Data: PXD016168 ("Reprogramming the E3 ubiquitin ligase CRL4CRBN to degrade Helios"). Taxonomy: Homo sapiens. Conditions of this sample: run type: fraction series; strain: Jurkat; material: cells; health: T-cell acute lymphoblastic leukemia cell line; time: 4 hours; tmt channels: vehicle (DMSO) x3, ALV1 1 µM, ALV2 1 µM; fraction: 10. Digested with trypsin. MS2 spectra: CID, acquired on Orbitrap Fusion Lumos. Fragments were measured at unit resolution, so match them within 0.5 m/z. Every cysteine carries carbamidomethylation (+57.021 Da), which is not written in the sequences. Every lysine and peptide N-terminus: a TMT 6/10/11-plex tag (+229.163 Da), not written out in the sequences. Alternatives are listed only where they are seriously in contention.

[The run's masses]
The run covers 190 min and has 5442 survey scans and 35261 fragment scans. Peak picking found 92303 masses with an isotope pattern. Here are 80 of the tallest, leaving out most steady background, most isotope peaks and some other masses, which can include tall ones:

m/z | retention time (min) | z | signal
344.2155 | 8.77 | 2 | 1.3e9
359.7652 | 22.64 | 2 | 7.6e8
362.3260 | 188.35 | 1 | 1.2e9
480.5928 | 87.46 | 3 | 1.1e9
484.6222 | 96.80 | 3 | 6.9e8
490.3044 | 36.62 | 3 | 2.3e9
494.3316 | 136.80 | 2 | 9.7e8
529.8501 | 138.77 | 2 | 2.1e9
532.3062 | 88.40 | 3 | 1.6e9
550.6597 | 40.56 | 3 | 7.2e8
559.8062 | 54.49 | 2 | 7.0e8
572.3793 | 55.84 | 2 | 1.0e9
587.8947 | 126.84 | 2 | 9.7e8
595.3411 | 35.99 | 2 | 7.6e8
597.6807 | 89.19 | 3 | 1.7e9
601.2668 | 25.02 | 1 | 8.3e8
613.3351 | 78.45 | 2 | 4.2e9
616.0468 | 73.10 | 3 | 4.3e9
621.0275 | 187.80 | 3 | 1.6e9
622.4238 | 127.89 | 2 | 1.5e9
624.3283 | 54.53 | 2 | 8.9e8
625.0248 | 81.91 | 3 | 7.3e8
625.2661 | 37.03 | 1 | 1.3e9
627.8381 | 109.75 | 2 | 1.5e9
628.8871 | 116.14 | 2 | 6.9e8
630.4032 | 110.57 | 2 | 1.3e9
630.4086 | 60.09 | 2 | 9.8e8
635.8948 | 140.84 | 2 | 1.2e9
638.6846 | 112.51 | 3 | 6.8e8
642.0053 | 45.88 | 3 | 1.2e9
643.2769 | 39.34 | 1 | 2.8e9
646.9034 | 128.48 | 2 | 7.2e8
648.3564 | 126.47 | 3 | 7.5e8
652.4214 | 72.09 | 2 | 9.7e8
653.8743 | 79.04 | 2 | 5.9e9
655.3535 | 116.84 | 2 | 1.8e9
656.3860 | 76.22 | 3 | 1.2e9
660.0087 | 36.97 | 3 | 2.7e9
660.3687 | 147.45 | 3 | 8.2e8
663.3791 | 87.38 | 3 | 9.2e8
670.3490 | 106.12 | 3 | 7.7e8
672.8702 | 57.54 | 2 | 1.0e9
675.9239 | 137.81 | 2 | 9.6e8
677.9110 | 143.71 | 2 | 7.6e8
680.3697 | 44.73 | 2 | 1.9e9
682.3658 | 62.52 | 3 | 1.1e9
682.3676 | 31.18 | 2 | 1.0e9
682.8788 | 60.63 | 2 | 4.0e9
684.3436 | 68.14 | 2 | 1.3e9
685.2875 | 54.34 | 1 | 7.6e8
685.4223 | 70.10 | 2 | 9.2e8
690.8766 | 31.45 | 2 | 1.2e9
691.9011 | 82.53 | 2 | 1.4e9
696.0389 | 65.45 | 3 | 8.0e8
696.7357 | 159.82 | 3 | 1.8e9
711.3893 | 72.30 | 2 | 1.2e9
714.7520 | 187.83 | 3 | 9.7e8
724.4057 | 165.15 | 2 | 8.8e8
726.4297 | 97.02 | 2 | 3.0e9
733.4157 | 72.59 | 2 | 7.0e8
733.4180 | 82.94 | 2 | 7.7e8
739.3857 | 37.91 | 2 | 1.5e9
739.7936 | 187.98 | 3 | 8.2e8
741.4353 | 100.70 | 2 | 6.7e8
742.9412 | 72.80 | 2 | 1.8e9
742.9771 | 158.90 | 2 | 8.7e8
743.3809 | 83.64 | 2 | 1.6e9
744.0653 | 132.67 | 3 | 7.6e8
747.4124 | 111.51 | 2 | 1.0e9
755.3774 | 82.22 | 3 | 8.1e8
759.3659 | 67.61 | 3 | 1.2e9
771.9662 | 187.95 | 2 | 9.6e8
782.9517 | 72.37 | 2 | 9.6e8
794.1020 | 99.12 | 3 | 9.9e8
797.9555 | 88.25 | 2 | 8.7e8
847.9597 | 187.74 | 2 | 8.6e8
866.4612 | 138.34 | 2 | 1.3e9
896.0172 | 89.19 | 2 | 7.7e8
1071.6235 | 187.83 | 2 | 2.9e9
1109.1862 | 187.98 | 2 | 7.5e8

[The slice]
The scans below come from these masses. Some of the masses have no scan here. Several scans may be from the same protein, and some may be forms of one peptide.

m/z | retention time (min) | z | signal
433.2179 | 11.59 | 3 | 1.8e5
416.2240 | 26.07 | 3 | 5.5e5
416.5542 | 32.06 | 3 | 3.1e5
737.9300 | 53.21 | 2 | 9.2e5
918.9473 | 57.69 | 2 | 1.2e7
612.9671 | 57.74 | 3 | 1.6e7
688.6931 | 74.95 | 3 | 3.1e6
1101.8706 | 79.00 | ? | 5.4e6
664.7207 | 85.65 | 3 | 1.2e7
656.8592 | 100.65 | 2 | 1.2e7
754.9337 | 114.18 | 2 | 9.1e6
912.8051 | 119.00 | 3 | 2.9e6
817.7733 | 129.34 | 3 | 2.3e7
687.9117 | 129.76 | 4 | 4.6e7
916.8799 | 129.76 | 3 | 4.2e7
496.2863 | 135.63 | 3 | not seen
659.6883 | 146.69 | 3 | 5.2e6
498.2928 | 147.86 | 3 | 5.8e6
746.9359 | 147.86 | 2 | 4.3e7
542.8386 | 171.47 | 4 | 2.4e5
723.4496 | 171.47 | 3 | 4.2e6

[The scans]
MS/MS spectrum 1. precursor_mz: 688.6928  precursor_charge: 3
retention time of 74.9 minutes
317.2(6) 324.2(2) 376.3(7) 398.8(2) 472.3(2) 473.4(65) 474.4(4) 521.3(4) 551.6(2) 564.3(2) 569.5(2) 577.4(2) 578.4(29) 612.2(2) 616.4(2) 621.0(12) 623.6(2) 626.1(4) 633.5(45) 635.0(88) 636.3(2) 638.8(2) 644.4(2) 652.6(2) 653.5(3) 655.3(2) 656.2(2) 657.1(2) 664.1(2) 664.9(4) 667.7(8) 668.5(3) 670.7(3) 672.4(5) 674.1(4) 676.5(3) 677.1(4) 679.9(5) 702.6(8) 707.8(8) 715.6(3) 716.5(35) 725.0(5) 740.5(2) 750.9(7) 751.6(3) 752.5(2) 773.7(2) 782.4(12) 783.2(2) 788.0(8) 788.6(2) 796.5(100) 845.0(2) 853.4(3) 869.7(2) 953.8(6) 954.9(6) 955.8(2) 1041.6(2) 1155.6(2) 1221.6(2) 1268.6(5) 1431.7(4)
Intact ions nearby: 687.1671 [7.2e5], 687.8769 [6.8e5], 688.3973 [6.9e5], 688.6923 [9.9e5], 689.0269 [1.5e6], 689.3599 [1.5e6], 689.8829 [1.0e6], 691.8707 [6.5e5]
First choice: PHLYEGDNLYCPK [0.99]
Fragment matches: 317.2 = y3(2+), 376.3 = y1, 398.8 = y4(2+), 473.4 = y2, 474.4 = y2 13C, 521.3 = b7(2+), 577.4 = b3, 578.4 = b8(2+), 633.5 = y3, 635.0 = b9(2+), 707.8 = b10-18(2+) or b10-17(2+), 716.5 = b10(2+), 740.5 = b4, 796.5 = y4 or b11(2+), 845.0 = b12(2+), 1041.6 = b7, 1155.6 = b8, 1268.6 = b9, 1431.7 = b10

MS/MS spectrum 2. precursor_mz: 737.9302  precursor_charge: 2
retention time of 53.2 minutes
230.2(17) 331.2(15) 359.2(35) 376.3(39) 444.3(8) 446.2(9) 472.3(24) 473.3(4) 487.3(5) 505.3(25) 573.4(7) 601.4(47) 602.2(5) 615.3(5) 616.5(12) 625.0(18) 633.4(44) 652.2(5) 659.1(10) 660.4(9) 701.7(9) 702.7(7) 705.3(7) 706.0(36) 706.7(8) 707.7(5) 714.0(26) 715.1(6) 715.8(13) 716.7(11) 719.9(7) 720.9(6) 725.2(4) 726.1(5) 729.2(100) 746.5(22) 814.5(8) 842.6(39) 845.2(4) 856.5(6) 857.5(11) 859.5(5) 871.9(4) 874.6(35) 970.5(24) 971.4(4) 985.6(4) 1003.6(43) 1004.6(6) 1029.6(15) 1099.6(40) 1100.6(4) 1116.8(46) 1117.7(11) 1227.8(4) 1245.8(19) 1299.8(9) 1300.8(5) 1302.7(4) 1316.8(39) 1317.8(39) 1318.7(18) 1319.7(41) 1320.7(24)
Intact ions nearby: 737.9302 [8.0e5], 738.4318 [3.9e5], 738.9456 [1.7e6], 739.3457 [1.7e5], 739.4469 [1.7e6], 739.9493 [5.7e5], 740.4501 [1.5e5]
First choice: EIEQLQEK [0.99]
Fragment matches: 331.2 = a1, 359.2 = b1, 376.3 = y1, 444.3 = a2, 472.3 = b2, 473.3 = b2 13C, 487.3 = y2-18, 505.3 = y2, 573.4 = a3, 601.4 = b3, 602.2 = b3 13C, 616.5 = y3-17, 633.4 = y3, 729.2 = precursor-18(2+), 746.5 = y4, 814.5 = a5, 842.6 = b5, 856.5 = y5-18, 857.5 = y5-17, 874.6 = y5, 970.5 = b6, 971.4 = b6 13C, 985.6 = y6-18, 1003.6 = y6, 1004.6 = y6 13C, 1099.6 = b7, 1100.6 = b7 13C, 1116.8 = y7, 1117.7 = y7 13C

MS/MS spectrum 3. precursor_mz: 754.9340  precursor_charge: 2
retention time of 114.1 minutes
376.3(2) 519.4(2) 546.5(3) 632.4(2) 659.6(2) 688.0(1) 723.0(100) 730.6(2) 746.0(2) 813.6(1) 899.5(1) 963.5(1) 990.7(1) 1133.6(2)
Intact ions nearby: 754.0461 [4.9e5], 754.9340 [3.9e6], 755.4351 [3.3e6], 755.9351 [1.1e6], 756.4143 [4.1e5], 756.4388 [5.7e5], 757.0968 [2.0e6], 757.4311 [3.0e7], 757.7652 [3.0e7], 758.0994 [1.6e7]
First choice: CELM[+15.9949]ALGLK [0.90]
Fragment matches: 519.4 = b2, 546.5 = y3, 632.4 = b3, 1133.6 = b8

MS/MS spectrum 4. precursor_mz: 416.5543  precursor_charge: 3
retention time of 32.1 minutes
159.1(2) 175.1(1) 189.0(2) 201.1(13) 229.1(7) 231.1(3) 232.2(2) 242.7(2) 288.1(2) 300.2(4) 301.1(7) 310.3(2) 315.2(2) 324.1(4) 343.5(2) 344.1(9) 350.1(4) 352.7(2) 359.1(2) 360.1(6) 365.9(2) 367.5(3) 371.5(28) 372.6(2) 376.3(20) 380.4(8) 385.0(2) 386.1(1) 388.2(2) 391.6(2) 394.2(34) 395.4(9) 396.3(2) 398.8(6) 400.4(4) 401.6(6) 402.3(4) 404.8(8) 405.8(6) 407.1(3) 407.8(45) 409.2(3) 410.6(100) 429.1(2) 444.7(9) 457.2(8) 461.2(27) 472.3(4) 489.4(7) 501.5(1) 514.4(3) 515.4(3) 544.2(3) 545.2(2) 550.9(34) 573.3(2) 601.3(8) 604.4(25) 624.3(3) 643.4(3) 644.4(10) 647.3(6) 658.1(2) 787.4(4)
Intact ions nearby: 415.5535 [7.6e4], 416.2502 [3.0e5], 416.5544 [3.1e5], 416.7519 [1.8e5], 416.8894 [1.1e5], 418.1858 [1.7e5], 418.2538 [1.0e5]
First choice: QWGWTQGR [0.99]
Fragment matches: 159.1 = immonium W, 324.1 = y5(2+), 344.1 = y6-17(2+) or y6-18(2+), 360.1 = y3, 394.2 = b4(2+), 410.6 = precursor-18(3+), 444.7 = b5(2+), 461.2 = y4, 544.2 = b2, 573.3 = a3, 601.3 = b3, 647.3 = y5, 787.4 = b4

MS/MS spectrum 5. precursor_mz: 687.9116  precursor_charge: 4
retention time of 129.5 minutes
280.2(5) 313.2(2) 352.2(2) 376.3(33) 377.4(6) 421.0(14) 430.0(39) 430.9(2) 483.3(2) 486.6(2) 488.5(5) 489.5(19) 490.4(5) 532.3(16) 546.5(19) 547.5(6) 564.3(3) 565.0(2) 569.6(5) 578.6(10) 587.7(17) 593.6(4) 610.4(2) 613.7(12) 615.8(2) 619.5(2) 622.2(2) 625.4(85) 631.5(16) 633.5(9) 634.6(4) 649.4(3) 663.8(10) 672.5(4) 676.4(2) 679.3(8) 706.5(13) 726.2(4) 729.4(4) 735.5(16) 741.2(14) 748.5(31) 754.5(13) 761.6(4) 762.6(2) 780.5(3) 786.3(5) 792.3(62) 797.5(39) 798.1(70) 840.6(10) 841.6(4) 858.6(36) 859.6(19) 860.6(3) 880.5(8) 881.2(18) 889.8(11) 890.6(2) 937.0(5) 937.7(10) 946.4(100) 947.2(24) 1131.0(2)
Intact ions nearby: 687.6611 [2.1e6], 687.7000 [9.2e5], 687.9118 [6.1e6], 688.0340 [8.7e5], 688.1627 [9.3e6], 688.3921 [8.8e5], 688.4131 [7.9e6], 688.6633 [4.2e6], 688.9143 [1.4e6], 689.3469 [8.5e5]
First choice: EKPQANVPSALPSLPAGSGLK [0.99]
Fragment matches: 376.3 = y1, 377.4 = y1 13C, 430.0 = y7(2+), 486.6 = y8(2+), 489.5 = y2, 490.4 = y2 13C, 546.5 = y3, 547.5 = y3 13C, 578.6 = y10(2+), 613.7 = b7(2+), 633.5 = y4, 634.6 = y4 13C, 672.5 = y5-18, 741.2 = b10(2+), 761.6 = y6, 797.5 = b11(2+), 840.6 = y7-18, 858.6 = y7, 859.6 = y7 13C, 889.8 = b13(2+), 946.4 = b14(2+)

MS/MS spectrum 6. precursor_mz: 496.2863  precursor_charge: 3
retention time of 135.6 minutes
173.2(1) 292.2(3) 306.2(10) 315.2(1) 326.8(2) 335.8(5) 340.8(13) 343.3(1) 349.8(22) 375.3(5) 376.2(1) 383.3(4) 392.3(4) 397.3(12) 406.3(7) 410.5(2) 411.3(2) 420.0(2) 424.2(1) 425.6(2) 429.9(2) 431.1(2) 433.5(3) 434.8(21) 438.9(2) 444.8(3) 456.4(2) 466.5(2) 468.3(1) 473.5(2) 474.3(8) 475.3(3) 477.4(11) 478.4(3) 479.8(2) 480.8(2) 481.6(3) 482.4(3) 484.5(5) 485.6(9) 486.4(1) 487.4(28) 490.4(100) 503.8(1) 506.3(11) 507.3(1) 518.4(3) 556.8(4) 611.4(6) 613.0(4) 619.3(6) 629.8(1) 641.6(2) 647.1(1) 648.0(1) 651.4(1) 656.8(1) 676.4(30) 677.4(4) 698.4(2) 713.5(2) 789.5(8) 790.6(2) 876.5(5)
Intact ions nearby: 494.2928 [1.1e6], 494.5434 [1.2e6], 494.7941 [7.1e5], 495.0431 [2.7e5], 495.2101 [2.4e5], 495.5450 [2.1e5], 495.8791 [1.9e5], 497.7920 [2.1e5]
First choice: IMHSLGLMLSR [0.99]
Fragment matches: 306.2 = b3(2+), 340.8 = b4-18(2+), 349.8 = b4(2+), 375.3 = y3, 376.2 = y3 13C, 397.3 = b5-18(2+), 406.3 = b5(2+), 434.8 = b6(2+), 456.4 = b2-18, 474.3 = b2, 475.3 = b2 13C, 490.4 = precursor-18(3+), 506.3 = y4, 507.3 = y4 13C, 556.8 = b8(2+), 611.4 = b3, 619.3 = y5, 676.4 = y6, 677.4 = y6 13C, 698.4 = b4, 789.5 = y7, 790.6 = y7 13C, 876.5 = y8

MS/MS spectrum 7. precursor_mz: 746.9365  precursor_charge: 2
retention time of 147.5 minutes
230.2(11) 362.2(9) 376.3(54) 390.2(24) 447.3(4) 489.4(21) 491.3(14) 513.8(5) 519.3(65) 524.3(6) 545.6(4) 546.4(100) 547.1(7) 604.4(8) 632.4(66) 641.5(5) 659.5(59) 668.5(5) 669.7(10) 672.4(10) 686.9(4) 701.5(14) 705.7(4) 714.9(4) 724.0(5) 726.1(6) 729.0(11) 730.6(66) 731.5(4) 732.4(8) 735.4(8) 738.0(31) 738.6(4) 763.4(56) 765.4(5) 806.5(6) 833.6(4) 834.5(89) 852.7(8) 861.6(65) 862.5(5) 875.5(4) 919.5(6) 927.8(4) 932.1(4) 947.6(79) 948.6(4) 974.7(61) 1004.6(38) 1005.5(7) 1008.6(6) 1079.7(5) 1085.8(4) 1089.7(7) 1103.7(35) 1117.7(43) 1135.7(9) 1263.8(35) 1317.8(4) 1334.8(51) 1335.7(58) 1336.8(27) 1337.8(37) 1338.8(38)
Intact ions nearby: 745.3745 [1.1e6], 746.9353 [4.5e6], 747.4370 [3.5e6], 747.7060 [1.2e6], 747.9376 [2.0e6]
Against scan 3, this peptide measures about 15.99 Da lighter. Recurring here: that scan's b2, b3 and y3. Shifted by that mass: that scan's b8 to 1117.7.
First choice: CELMALGLK [0.99]
Fragment matches: 362.2 = a1, 376.3 = y1, 390.2 = b1, 489.4 = y2, 491.3 = a2, 519.3 = b2, 546.4 = y3, 604.4 = a3, 632.4 = b3, 641.5 = y4-18, 659.5 = y4, 730.6 = y5, 731.5 = y5 13C, 735.4 = a4, 738.0 = precursor-18(2+), 763.4 = b4, 806.5 = a5, 834.5 = b5, 861.6 = y6, 862.5 = y6 13C, 919.5 = a6, 947.6 = b6, 948.6 = b6 13C, 974.7 = y7, 1004.6 = b7, 1005.5 = b7 13C, 1085.8 = y8-18, 1089.7 = a8, 1103.7 = y8, 1117.7 = b8

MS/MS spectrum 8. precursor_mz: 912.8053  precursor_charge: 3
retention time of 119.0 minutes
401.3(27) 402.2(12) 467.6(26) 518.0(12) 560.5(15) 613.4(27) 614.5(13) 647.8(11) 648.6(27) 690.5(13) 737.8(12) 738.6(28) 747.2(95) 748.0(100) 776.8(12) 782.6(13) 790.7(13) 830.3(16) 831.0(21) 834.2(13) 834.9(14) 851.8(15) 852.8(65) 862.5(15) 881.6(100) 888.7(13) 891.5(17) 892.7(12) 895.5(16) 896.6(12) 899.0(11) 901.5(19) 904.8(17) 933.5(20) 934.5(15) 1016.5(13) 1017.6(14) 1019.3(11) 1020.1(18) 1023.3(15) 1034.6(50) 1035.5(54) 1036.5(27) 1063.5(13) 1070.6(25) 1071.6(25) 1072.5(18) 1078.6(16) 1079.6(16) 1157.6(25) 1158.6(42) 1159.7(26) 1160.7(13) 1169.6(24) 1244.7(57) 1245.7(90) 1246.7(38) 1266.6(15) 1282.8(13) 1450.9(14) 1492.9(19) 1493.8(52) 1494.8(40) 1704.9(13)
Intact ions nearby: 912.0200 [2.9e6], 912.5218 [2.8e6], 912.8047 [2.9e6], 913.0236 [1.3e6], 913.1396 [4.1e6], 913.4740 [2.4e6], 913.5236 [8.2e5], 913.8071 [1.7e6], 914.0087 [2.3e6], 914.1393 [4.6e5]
First choice: EQFNNATPIPTHSCPLSPDLIR [0.99]
Fragment matches: 401.3 = y3, 613.4 = y5, 614.5 = y5 13C, 647.8 = y11(2+), 747.2 = y13(2+), 790.7 = b12(2+), 834.2 = b13(2+), 862.5 = b5, 933.5 = b6, 934.5 = b6 13C, 1016.5 = b7-18, 1019.3 = b16(2+), 1034.6 = b7, 1070.6 = y9, 1157.6 = y10, 1244.7 = b9, 1492.9 = y13

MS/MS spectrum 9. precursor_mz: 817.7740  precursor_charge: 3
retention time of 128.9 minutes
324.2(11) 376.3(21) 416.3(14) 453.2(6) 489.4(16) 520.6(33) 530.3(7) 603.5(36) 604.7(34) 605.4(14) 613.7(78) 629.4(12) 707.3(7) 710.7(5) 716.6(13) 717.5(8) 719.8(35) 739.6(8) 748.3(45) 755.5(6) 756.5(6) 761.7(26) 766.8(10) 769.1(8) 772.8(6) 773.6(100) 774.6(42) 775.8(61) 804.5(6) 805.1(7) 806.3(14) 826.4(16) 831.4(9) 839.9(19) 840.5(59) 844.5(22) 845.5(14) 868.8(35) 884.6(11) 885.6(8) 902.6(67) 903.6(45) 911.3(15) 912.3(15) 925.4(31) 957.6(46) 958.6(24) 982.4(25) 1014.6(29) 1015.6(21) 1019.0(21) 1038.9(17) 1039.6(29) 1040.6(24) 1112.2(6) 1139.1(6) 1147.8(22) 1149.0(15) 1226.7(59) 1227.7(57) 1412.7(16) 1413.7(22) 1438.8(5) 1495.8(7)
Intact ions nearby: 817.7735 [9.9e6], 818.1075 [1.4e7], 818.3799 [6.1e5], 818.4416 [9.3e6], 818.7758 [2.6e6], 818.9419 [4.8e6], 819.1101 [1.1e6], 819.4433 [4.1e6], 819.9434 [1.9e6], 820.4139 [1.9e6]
First choice: ADNVGSALGPDWHEGLNLK [0.99]
Fragment matches: 376.3 = y1, 416.3 = b2, 489.4 = y2, 520.6 = y7(2+), 530.3 = b3, 603.5 = y3, 613.7 = b11(2+) or y8(2+), 629.4 = b4, 710.7 = y10-18(2+), 716.6 = y4, 719.8 = y10(2+), 748.3 = y11(2+), 773.6 = y5, 774.6 = y5 13C, 775.8 = b13(2+), 804.5 = y12(2+), 826.4 = b7-18, 839.9 = b14(2+) or y13(2+), 844.5 = b7, 845.5 = b7 13C, 868.8 = b15(2+), 884.6 = y6-18, 902.6 = y6, 903.6 = y6 13C, 925.4 = b16(2+), 957.6 = b8, 958.6 = b8 13C, 982.4 = b17(2+), 1014.6 = b9, 1015.6 = b9 13C, 1019.0 = y17(2+), 1038.9 = b18(2+), 1039.6 = y7, 1040.6 = y7 13C, 1226.7 = b11, 1227.7 = b11 13C, 1412.7 = b12

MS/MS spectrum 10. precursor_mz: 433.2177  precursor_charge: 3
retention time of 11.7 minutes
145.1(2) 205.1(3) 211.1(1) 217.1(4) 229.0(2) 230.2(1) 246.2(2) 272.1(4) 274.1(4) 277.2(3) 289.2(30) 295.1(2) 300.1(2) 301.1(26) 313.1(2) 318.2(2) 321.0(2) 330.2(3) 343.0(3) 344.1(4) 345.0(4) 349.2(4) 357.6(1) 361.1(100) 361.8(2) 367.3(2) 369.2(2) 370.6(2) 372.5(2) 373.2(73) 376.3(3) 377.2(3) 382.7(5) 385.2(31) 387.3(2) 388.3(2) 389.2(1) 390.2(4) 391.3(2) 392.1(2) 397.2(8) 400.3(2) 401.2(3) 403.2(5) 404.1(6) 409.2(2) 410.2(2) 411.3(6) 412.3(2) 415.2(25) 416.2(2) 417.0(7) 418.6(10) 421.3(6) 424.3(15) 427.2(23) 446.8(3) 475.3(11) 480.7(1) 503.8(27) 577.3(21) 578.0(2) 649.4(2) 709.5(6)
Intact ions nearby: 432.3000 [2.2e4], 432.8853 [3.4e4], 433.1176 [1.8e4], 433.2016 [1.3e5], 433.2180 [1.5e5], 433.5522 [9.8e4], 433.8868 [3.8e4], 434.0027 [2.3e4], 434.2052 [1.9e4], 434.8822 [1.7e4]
First choice: none found

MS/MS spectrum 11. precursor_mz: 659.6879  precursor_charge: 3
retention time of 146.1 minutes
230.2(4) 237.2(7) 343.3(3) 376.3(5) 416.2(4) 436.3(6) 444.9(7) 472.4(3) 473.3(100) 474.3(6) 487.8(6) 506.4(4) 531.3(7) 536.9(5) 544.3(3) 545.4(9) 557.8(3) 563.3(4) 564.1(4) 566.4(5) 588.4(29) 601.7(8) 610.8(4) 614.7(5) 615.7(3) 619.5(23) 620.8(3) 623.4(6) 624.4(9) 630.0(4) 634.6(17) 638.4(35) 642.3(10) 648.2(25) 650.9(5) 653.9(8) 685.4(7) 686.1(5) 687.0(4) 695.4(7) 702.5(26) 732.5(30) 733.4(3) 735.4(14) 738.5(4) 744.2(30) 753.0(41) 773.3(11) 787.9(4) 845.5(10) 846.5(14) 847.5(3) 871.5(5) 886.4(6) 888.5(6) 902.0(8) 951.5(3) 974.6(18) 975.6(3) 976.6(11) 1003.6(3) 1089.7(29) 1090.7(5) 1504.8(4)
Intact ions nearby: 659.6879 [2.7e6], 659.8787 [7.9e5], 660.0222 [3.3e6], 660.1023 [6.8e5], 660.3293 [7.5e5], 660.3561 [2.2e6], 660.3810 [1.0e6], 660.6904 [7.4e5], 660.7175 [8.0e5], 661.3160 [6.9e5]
First choice: EFILNQDWNDPK [0.99]
Fragment matches: 237.2 = y2(2+), 376.3 = y1, 444.9 = y5(2+), 473.3 = y2, 474.3 = y2 13C, 487.8 = b6(2+), 506.4 = b2, 545.4 = b7(2+), 566.4 = y7(2+), 588.4 = y3, 619.5 = b3, 623.4 = y8(2+), 638.4 = b8(2+), 685.4 = y4-17, 695.4 = b9(2+), 702.5 = y4, 732.5 = b4, 733.4 = b4 13C, 753.0 = b10(2+), 846.5 = b5, 847.5 = b5 13C, 871.5 = y5-17, 888.5 = y5, 974.6 = b6, 975.6 = b6 13C, 1003.6 = y6, 1089.7 = b7, 1090.7 = b7 13C, 1504.8 = b10

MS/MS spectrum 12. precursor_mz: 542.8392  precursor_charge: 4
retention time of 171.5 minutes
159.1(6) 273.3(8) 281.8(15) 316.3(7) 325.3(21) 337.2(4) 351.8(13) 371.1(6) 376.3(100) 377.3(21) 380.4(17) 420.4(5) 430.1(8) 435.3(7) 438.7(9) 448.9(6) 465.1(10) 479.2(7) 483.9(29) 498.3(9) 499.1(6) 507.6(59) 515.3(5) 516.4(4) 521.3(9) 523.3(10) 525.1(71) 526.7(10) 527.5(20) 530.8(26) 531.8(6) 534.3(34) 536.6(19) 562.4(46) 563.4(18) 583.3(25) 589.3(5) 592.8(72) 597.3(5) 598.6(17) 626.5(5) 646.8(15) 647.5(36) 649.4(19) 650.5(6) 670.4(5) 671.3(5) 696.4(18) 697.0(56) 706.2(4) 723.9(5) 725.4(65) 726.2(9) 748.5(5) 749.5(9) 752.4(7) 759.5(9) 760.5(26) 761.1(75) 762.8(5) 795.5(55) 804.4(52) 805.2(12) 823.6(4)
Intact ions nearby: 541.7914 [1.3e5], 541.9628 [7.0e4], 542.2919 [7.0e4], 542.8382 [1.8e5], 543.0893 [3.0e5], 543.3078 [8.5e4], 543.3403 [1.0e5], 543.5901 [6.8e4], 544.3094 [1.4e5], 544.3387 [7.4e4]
First choice: LNVAIVRPSIVGASWK [0.90]
Fragment matches: 159.1 = immonium W, 281.8 = y2(2+), 325.3 = y3(2+), 376.3 = y1, 377.3 = y1 13C, 498.3 = b7(2+), 562.4 = y2, 563.4 = y2 13C, 646.8 = b10(2+), 649.4 = y3, 650.5 = y3 13C, 696.4 = b11(2+), 725.4 = b12(2+), 759.5 = y5-18, 760.5 = b13(2+) or y5-17, 804.4 = b14(2+)

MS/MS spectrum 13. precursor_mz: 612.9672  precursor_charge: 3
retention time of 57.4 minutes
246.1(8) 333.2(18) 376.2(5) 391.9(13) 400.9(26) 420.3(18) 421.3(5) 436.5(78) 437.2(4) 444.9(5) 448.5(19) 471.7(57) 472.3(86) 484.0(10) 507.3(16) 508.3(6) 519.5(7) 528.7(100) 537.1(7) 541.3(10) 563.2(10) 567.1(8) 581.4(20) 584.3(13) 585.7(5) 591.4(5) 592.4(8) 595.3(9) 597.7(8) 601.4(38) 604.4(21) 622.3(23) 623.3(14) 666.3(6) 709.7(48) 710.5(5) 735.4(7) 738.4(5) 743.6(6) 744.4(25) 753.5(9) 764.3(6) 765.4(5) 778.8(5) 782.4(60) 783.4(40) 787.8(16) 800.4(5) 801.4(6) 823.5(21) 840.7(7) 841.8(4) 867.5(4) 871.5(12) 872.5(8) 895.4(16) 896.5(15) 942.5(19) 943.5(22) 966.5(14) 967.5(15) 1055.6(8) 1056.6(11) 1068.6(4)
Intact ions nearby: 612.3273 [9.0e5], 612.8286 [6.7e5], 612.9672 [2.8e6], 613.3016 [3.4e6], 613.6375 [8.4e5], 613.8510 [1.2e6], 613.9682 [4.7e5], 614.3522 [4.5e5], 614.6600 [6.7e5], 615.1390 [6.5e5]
First choice: QGAQWAALCDSSSAR [0.99]
Fragment matches: 246.1 = y2, 333.2 = y3, 391.9 = y7(2+), 400.9 = b5(2+), 420.3 = y4, 421.3 = y4 13C, 436.5 = b6(2+), 448.5 = y8(2+), 471.7 = b7(2+), 484.0 = y9(2+), 507.3 = y5, 508.3 = y5 13C, 528.7 = b8(2+), 622.3 = y6, 709.7 = b11(2+), 764.3 = y7-18, 782.4 = y7 or b5-18, 800.4 = b5, 871.5 = b6, 895.4 = y8, 942.5 = b7, 966.5 = y9, 1055.6 = b8

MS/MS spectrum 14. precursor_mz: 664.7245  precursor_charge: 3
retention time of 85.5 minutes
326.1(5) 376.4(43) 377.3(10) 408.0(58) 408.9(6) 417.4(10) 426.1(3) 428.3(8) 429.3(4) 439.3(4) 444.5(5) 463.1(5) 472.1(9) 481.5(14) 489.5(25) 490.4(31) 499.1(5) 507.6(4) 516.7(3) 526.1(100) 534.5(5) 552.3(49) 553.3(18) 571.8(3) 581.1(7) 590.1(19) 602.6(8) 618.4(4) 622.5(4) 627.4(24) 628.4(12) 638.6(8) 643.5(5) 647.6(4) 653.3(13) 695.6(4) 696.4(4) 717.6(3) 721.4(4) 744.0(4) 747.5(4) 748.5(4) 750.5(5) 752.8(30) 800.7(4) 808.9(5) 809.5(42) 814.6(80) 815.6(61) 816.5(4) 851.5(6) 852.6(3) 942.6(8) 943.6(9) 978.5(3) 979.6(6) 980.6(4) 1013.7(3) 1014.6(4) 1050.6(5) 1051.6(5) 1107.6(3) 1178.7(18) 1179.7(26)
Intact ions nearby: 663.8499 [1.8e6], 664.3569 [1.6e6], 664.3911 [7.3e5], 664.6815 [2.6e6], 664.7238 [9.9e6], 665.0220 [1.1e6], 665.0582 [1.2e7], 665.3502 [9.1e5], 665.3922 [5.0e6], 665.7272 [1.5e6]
First choice: GPPAPTTQAQPDLIK [0.99]
Fragment matches: 376.4 = y1, 377.3 = y1 13C, 408.0 = y5(2+), 417.4 = b7-18(2+), 472.1 = y6(2+), 481.5 = b8-18(2+) or b3, 489.5 = y2, 490.4 = b8(2+), 507.6 = y7(2+), 526.1 = b9(2+), 552.3 = b4, 553.3 = b4 13C, 590.1 = b10(2+), 602.6 = y3, 717.6 = y4, 750.5 = b6, 752.8 = b13(2+), 814.6 = y5, 851.5 = b7, 852.6 = b7 13C, 942.6 = y6, 979.6 = b8, 980.6 = b8 13C, 1013.7 = y7, 1050.6 = b9, 1178.7 = b10

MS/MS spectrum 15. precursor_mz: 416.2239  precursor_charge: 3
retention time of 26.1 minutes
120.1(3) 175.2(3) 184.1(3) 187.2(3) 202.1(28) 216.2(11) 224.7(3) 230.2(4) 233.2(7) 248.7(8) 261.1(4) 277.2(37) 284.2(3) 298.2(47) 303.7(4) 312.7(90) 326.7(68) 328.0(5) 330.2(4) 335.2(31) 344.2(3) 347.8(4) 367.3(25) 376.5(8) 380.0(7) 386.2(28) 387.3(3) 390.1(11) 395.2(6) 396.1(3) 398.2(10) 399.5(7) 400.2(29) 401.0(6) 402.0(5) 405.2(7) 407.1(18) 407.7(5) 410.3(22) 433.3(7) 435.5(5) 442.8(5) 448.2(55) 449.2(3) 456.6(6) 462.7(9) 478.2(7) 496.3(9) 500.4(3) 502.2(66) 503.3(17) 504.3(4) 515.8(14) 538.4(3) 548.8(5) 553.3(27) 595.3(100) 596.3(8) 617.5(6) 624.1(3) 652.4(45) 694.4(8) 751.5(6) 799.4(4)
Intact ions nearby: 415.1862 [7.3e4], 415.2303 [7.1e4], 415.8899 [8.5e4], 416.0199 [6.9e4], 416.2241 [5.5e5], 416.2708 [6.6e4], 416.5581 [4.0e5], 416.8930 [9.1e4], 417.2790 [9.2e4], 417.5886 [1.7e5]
First choice: HEGVFICR [0.99]
Fragment matches: 120.1 = immonium F, 175.2 = y1, 248.7 = b2(2+), 277.2 = b3(2+), 298.2 = y4(2+), 326.7 = b4(2+), 335.2 = y2, 347.8 = y5(2+), 367.3 = b1, 400.2 = b5(2+), 410.3 = precursor-18(3+), 448.2 = y3, 449.2 = y3 13C, 496.3 = b2, 553.3 = b3, 595.3 = y4, 596.3 = y4 13C, 652.4 = b4, 694.4 = y5, 751.5 = y6, 799.4 = b5

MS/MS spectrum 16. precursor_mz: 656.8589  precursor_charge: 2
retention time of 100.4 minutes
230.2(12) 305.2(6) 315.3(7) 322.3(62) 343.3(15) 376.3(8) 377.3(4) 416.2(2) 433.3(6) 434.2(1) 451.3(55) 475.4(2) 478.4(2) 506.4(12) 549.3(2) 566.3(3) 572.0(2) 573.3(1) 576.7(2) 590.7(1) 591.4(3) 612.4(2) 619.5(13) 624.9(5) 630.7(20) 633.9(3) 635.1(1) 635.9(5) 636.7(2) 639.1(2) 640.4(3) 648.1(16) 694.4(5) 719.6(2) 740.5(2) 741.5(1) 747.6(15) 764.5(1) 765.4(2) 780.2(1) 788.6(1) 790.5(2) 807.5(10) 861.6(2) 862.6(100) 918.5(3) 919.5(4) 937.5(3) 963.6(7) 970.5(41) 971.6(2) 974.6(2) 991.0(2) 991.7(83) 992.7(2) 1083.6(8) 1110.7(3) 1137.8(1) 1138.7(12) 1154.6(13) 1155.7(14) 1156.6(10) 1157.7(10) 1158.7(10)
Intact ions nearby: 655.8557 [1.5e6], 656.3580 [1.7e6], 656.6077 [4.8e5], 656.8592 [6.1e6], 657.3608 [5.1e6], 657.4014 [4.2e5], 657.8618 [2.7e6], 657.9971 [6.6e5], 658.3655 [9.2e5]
First choice: IYLQDEFR [0.99]
Fragment matches: 305.2 = y2-17, 315.3 = a1, 322.3 = y2, 343.3 = b1, 433.3 = y3-18, 451.3 = y3, 506.4 = b2, 566.3 = y4, 591.4 = a3, 619.5 = b3, 648.1 = precursor-18(2+), 694.4 = y5, 747.6 = b4, 807.5 = y6, 862.6 = b5, 963.6 = a6, 970.5 = y7, 971.6 = y7 13C, 991.7 = b6, 992.7 = b6 13C, 1110.7 = a7, 1138.7 = b7

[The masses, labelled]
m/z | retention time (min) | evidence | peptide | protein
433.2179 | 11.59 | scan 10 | unknown | -
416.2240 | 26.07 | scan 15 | HEGVFICR | FBL
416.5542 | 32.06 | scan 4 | QWGWTQGR | RPL17
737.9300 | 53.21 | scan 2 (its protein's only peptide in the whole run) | EIEQLQEK | MIS12 (rests on one peptide)
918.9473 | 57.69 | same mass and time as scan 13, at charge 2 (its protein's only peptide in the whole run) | QGAQWAALCDSSSAR | CD5 (rests on one peptide)
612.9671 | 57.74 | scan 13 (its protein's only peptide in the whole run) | QGAQWAALCDSSSAR | CD5 (rests on one peptide)
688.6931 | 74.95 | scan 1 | PHLYEGDNLYCPK | TTC7A
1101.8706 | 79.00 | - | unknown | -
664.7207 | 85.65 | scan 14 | GPPAPTTQAQPDLIK | INTS6
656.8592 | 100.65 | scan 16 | IYLQDEFR | PYROXD1
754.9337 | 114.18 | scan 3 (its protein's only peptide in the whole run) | CELM[+15.9949]ALGLK | SDE2 (rests on one peptide)
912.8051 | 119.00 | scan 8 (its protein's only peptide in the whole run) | EQFNNATPIPTHSCPLSPDLIR | TMEM39A (rests on one peptide)
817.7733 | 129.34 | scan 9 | ADNVGSALGPDWHEGLNLK | PYROXD1
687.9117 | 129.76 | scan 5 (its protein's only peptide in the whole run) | EKPQANVPSALPSLPAGSGLK | CFDP1 (rests on one peptide)
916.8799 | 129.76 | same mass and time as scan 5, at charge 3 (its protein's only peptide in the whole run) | EKPQANVPSALPSLPAGSGLK | CFDP1 (rests on one peptide)
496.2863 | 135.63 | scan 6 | IMHSLGLMLSR | TTC7A
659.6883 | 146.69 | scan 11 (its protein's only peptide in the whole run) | EFILNQDWNDPK | DROSHA (rests on one peptide)
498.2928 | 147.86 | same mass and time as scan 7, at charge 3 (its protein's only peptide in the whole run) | CELMALGLK | SDE2 (rests on one peptide)
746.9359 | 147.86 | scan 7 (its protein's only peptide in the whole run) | CELMALGLK | SDE2 (rests on one peptide)
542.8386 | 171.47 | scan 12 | LNVAIVRPSIVGASWK | FAR1
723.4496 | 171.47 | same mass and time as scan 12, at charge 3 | LNVAIVRPSIVGASWK | FAR1

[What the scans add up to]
- Scans 1 and 6: 2 peptides of Tetratricopeptide repeat protein 7A (TTC7A, Q9ULT0). These scans cover residues 327-339 and 781-791 of its 858 residues.
- Scans 9 and 16: 2 peptides of Pyridine nucleotide-disulfide oxidoreductase domain-containing protein 1 (PYROXD1, Q8WU10). These scans cover residues 228-246 and 266-273 of its 500 residues.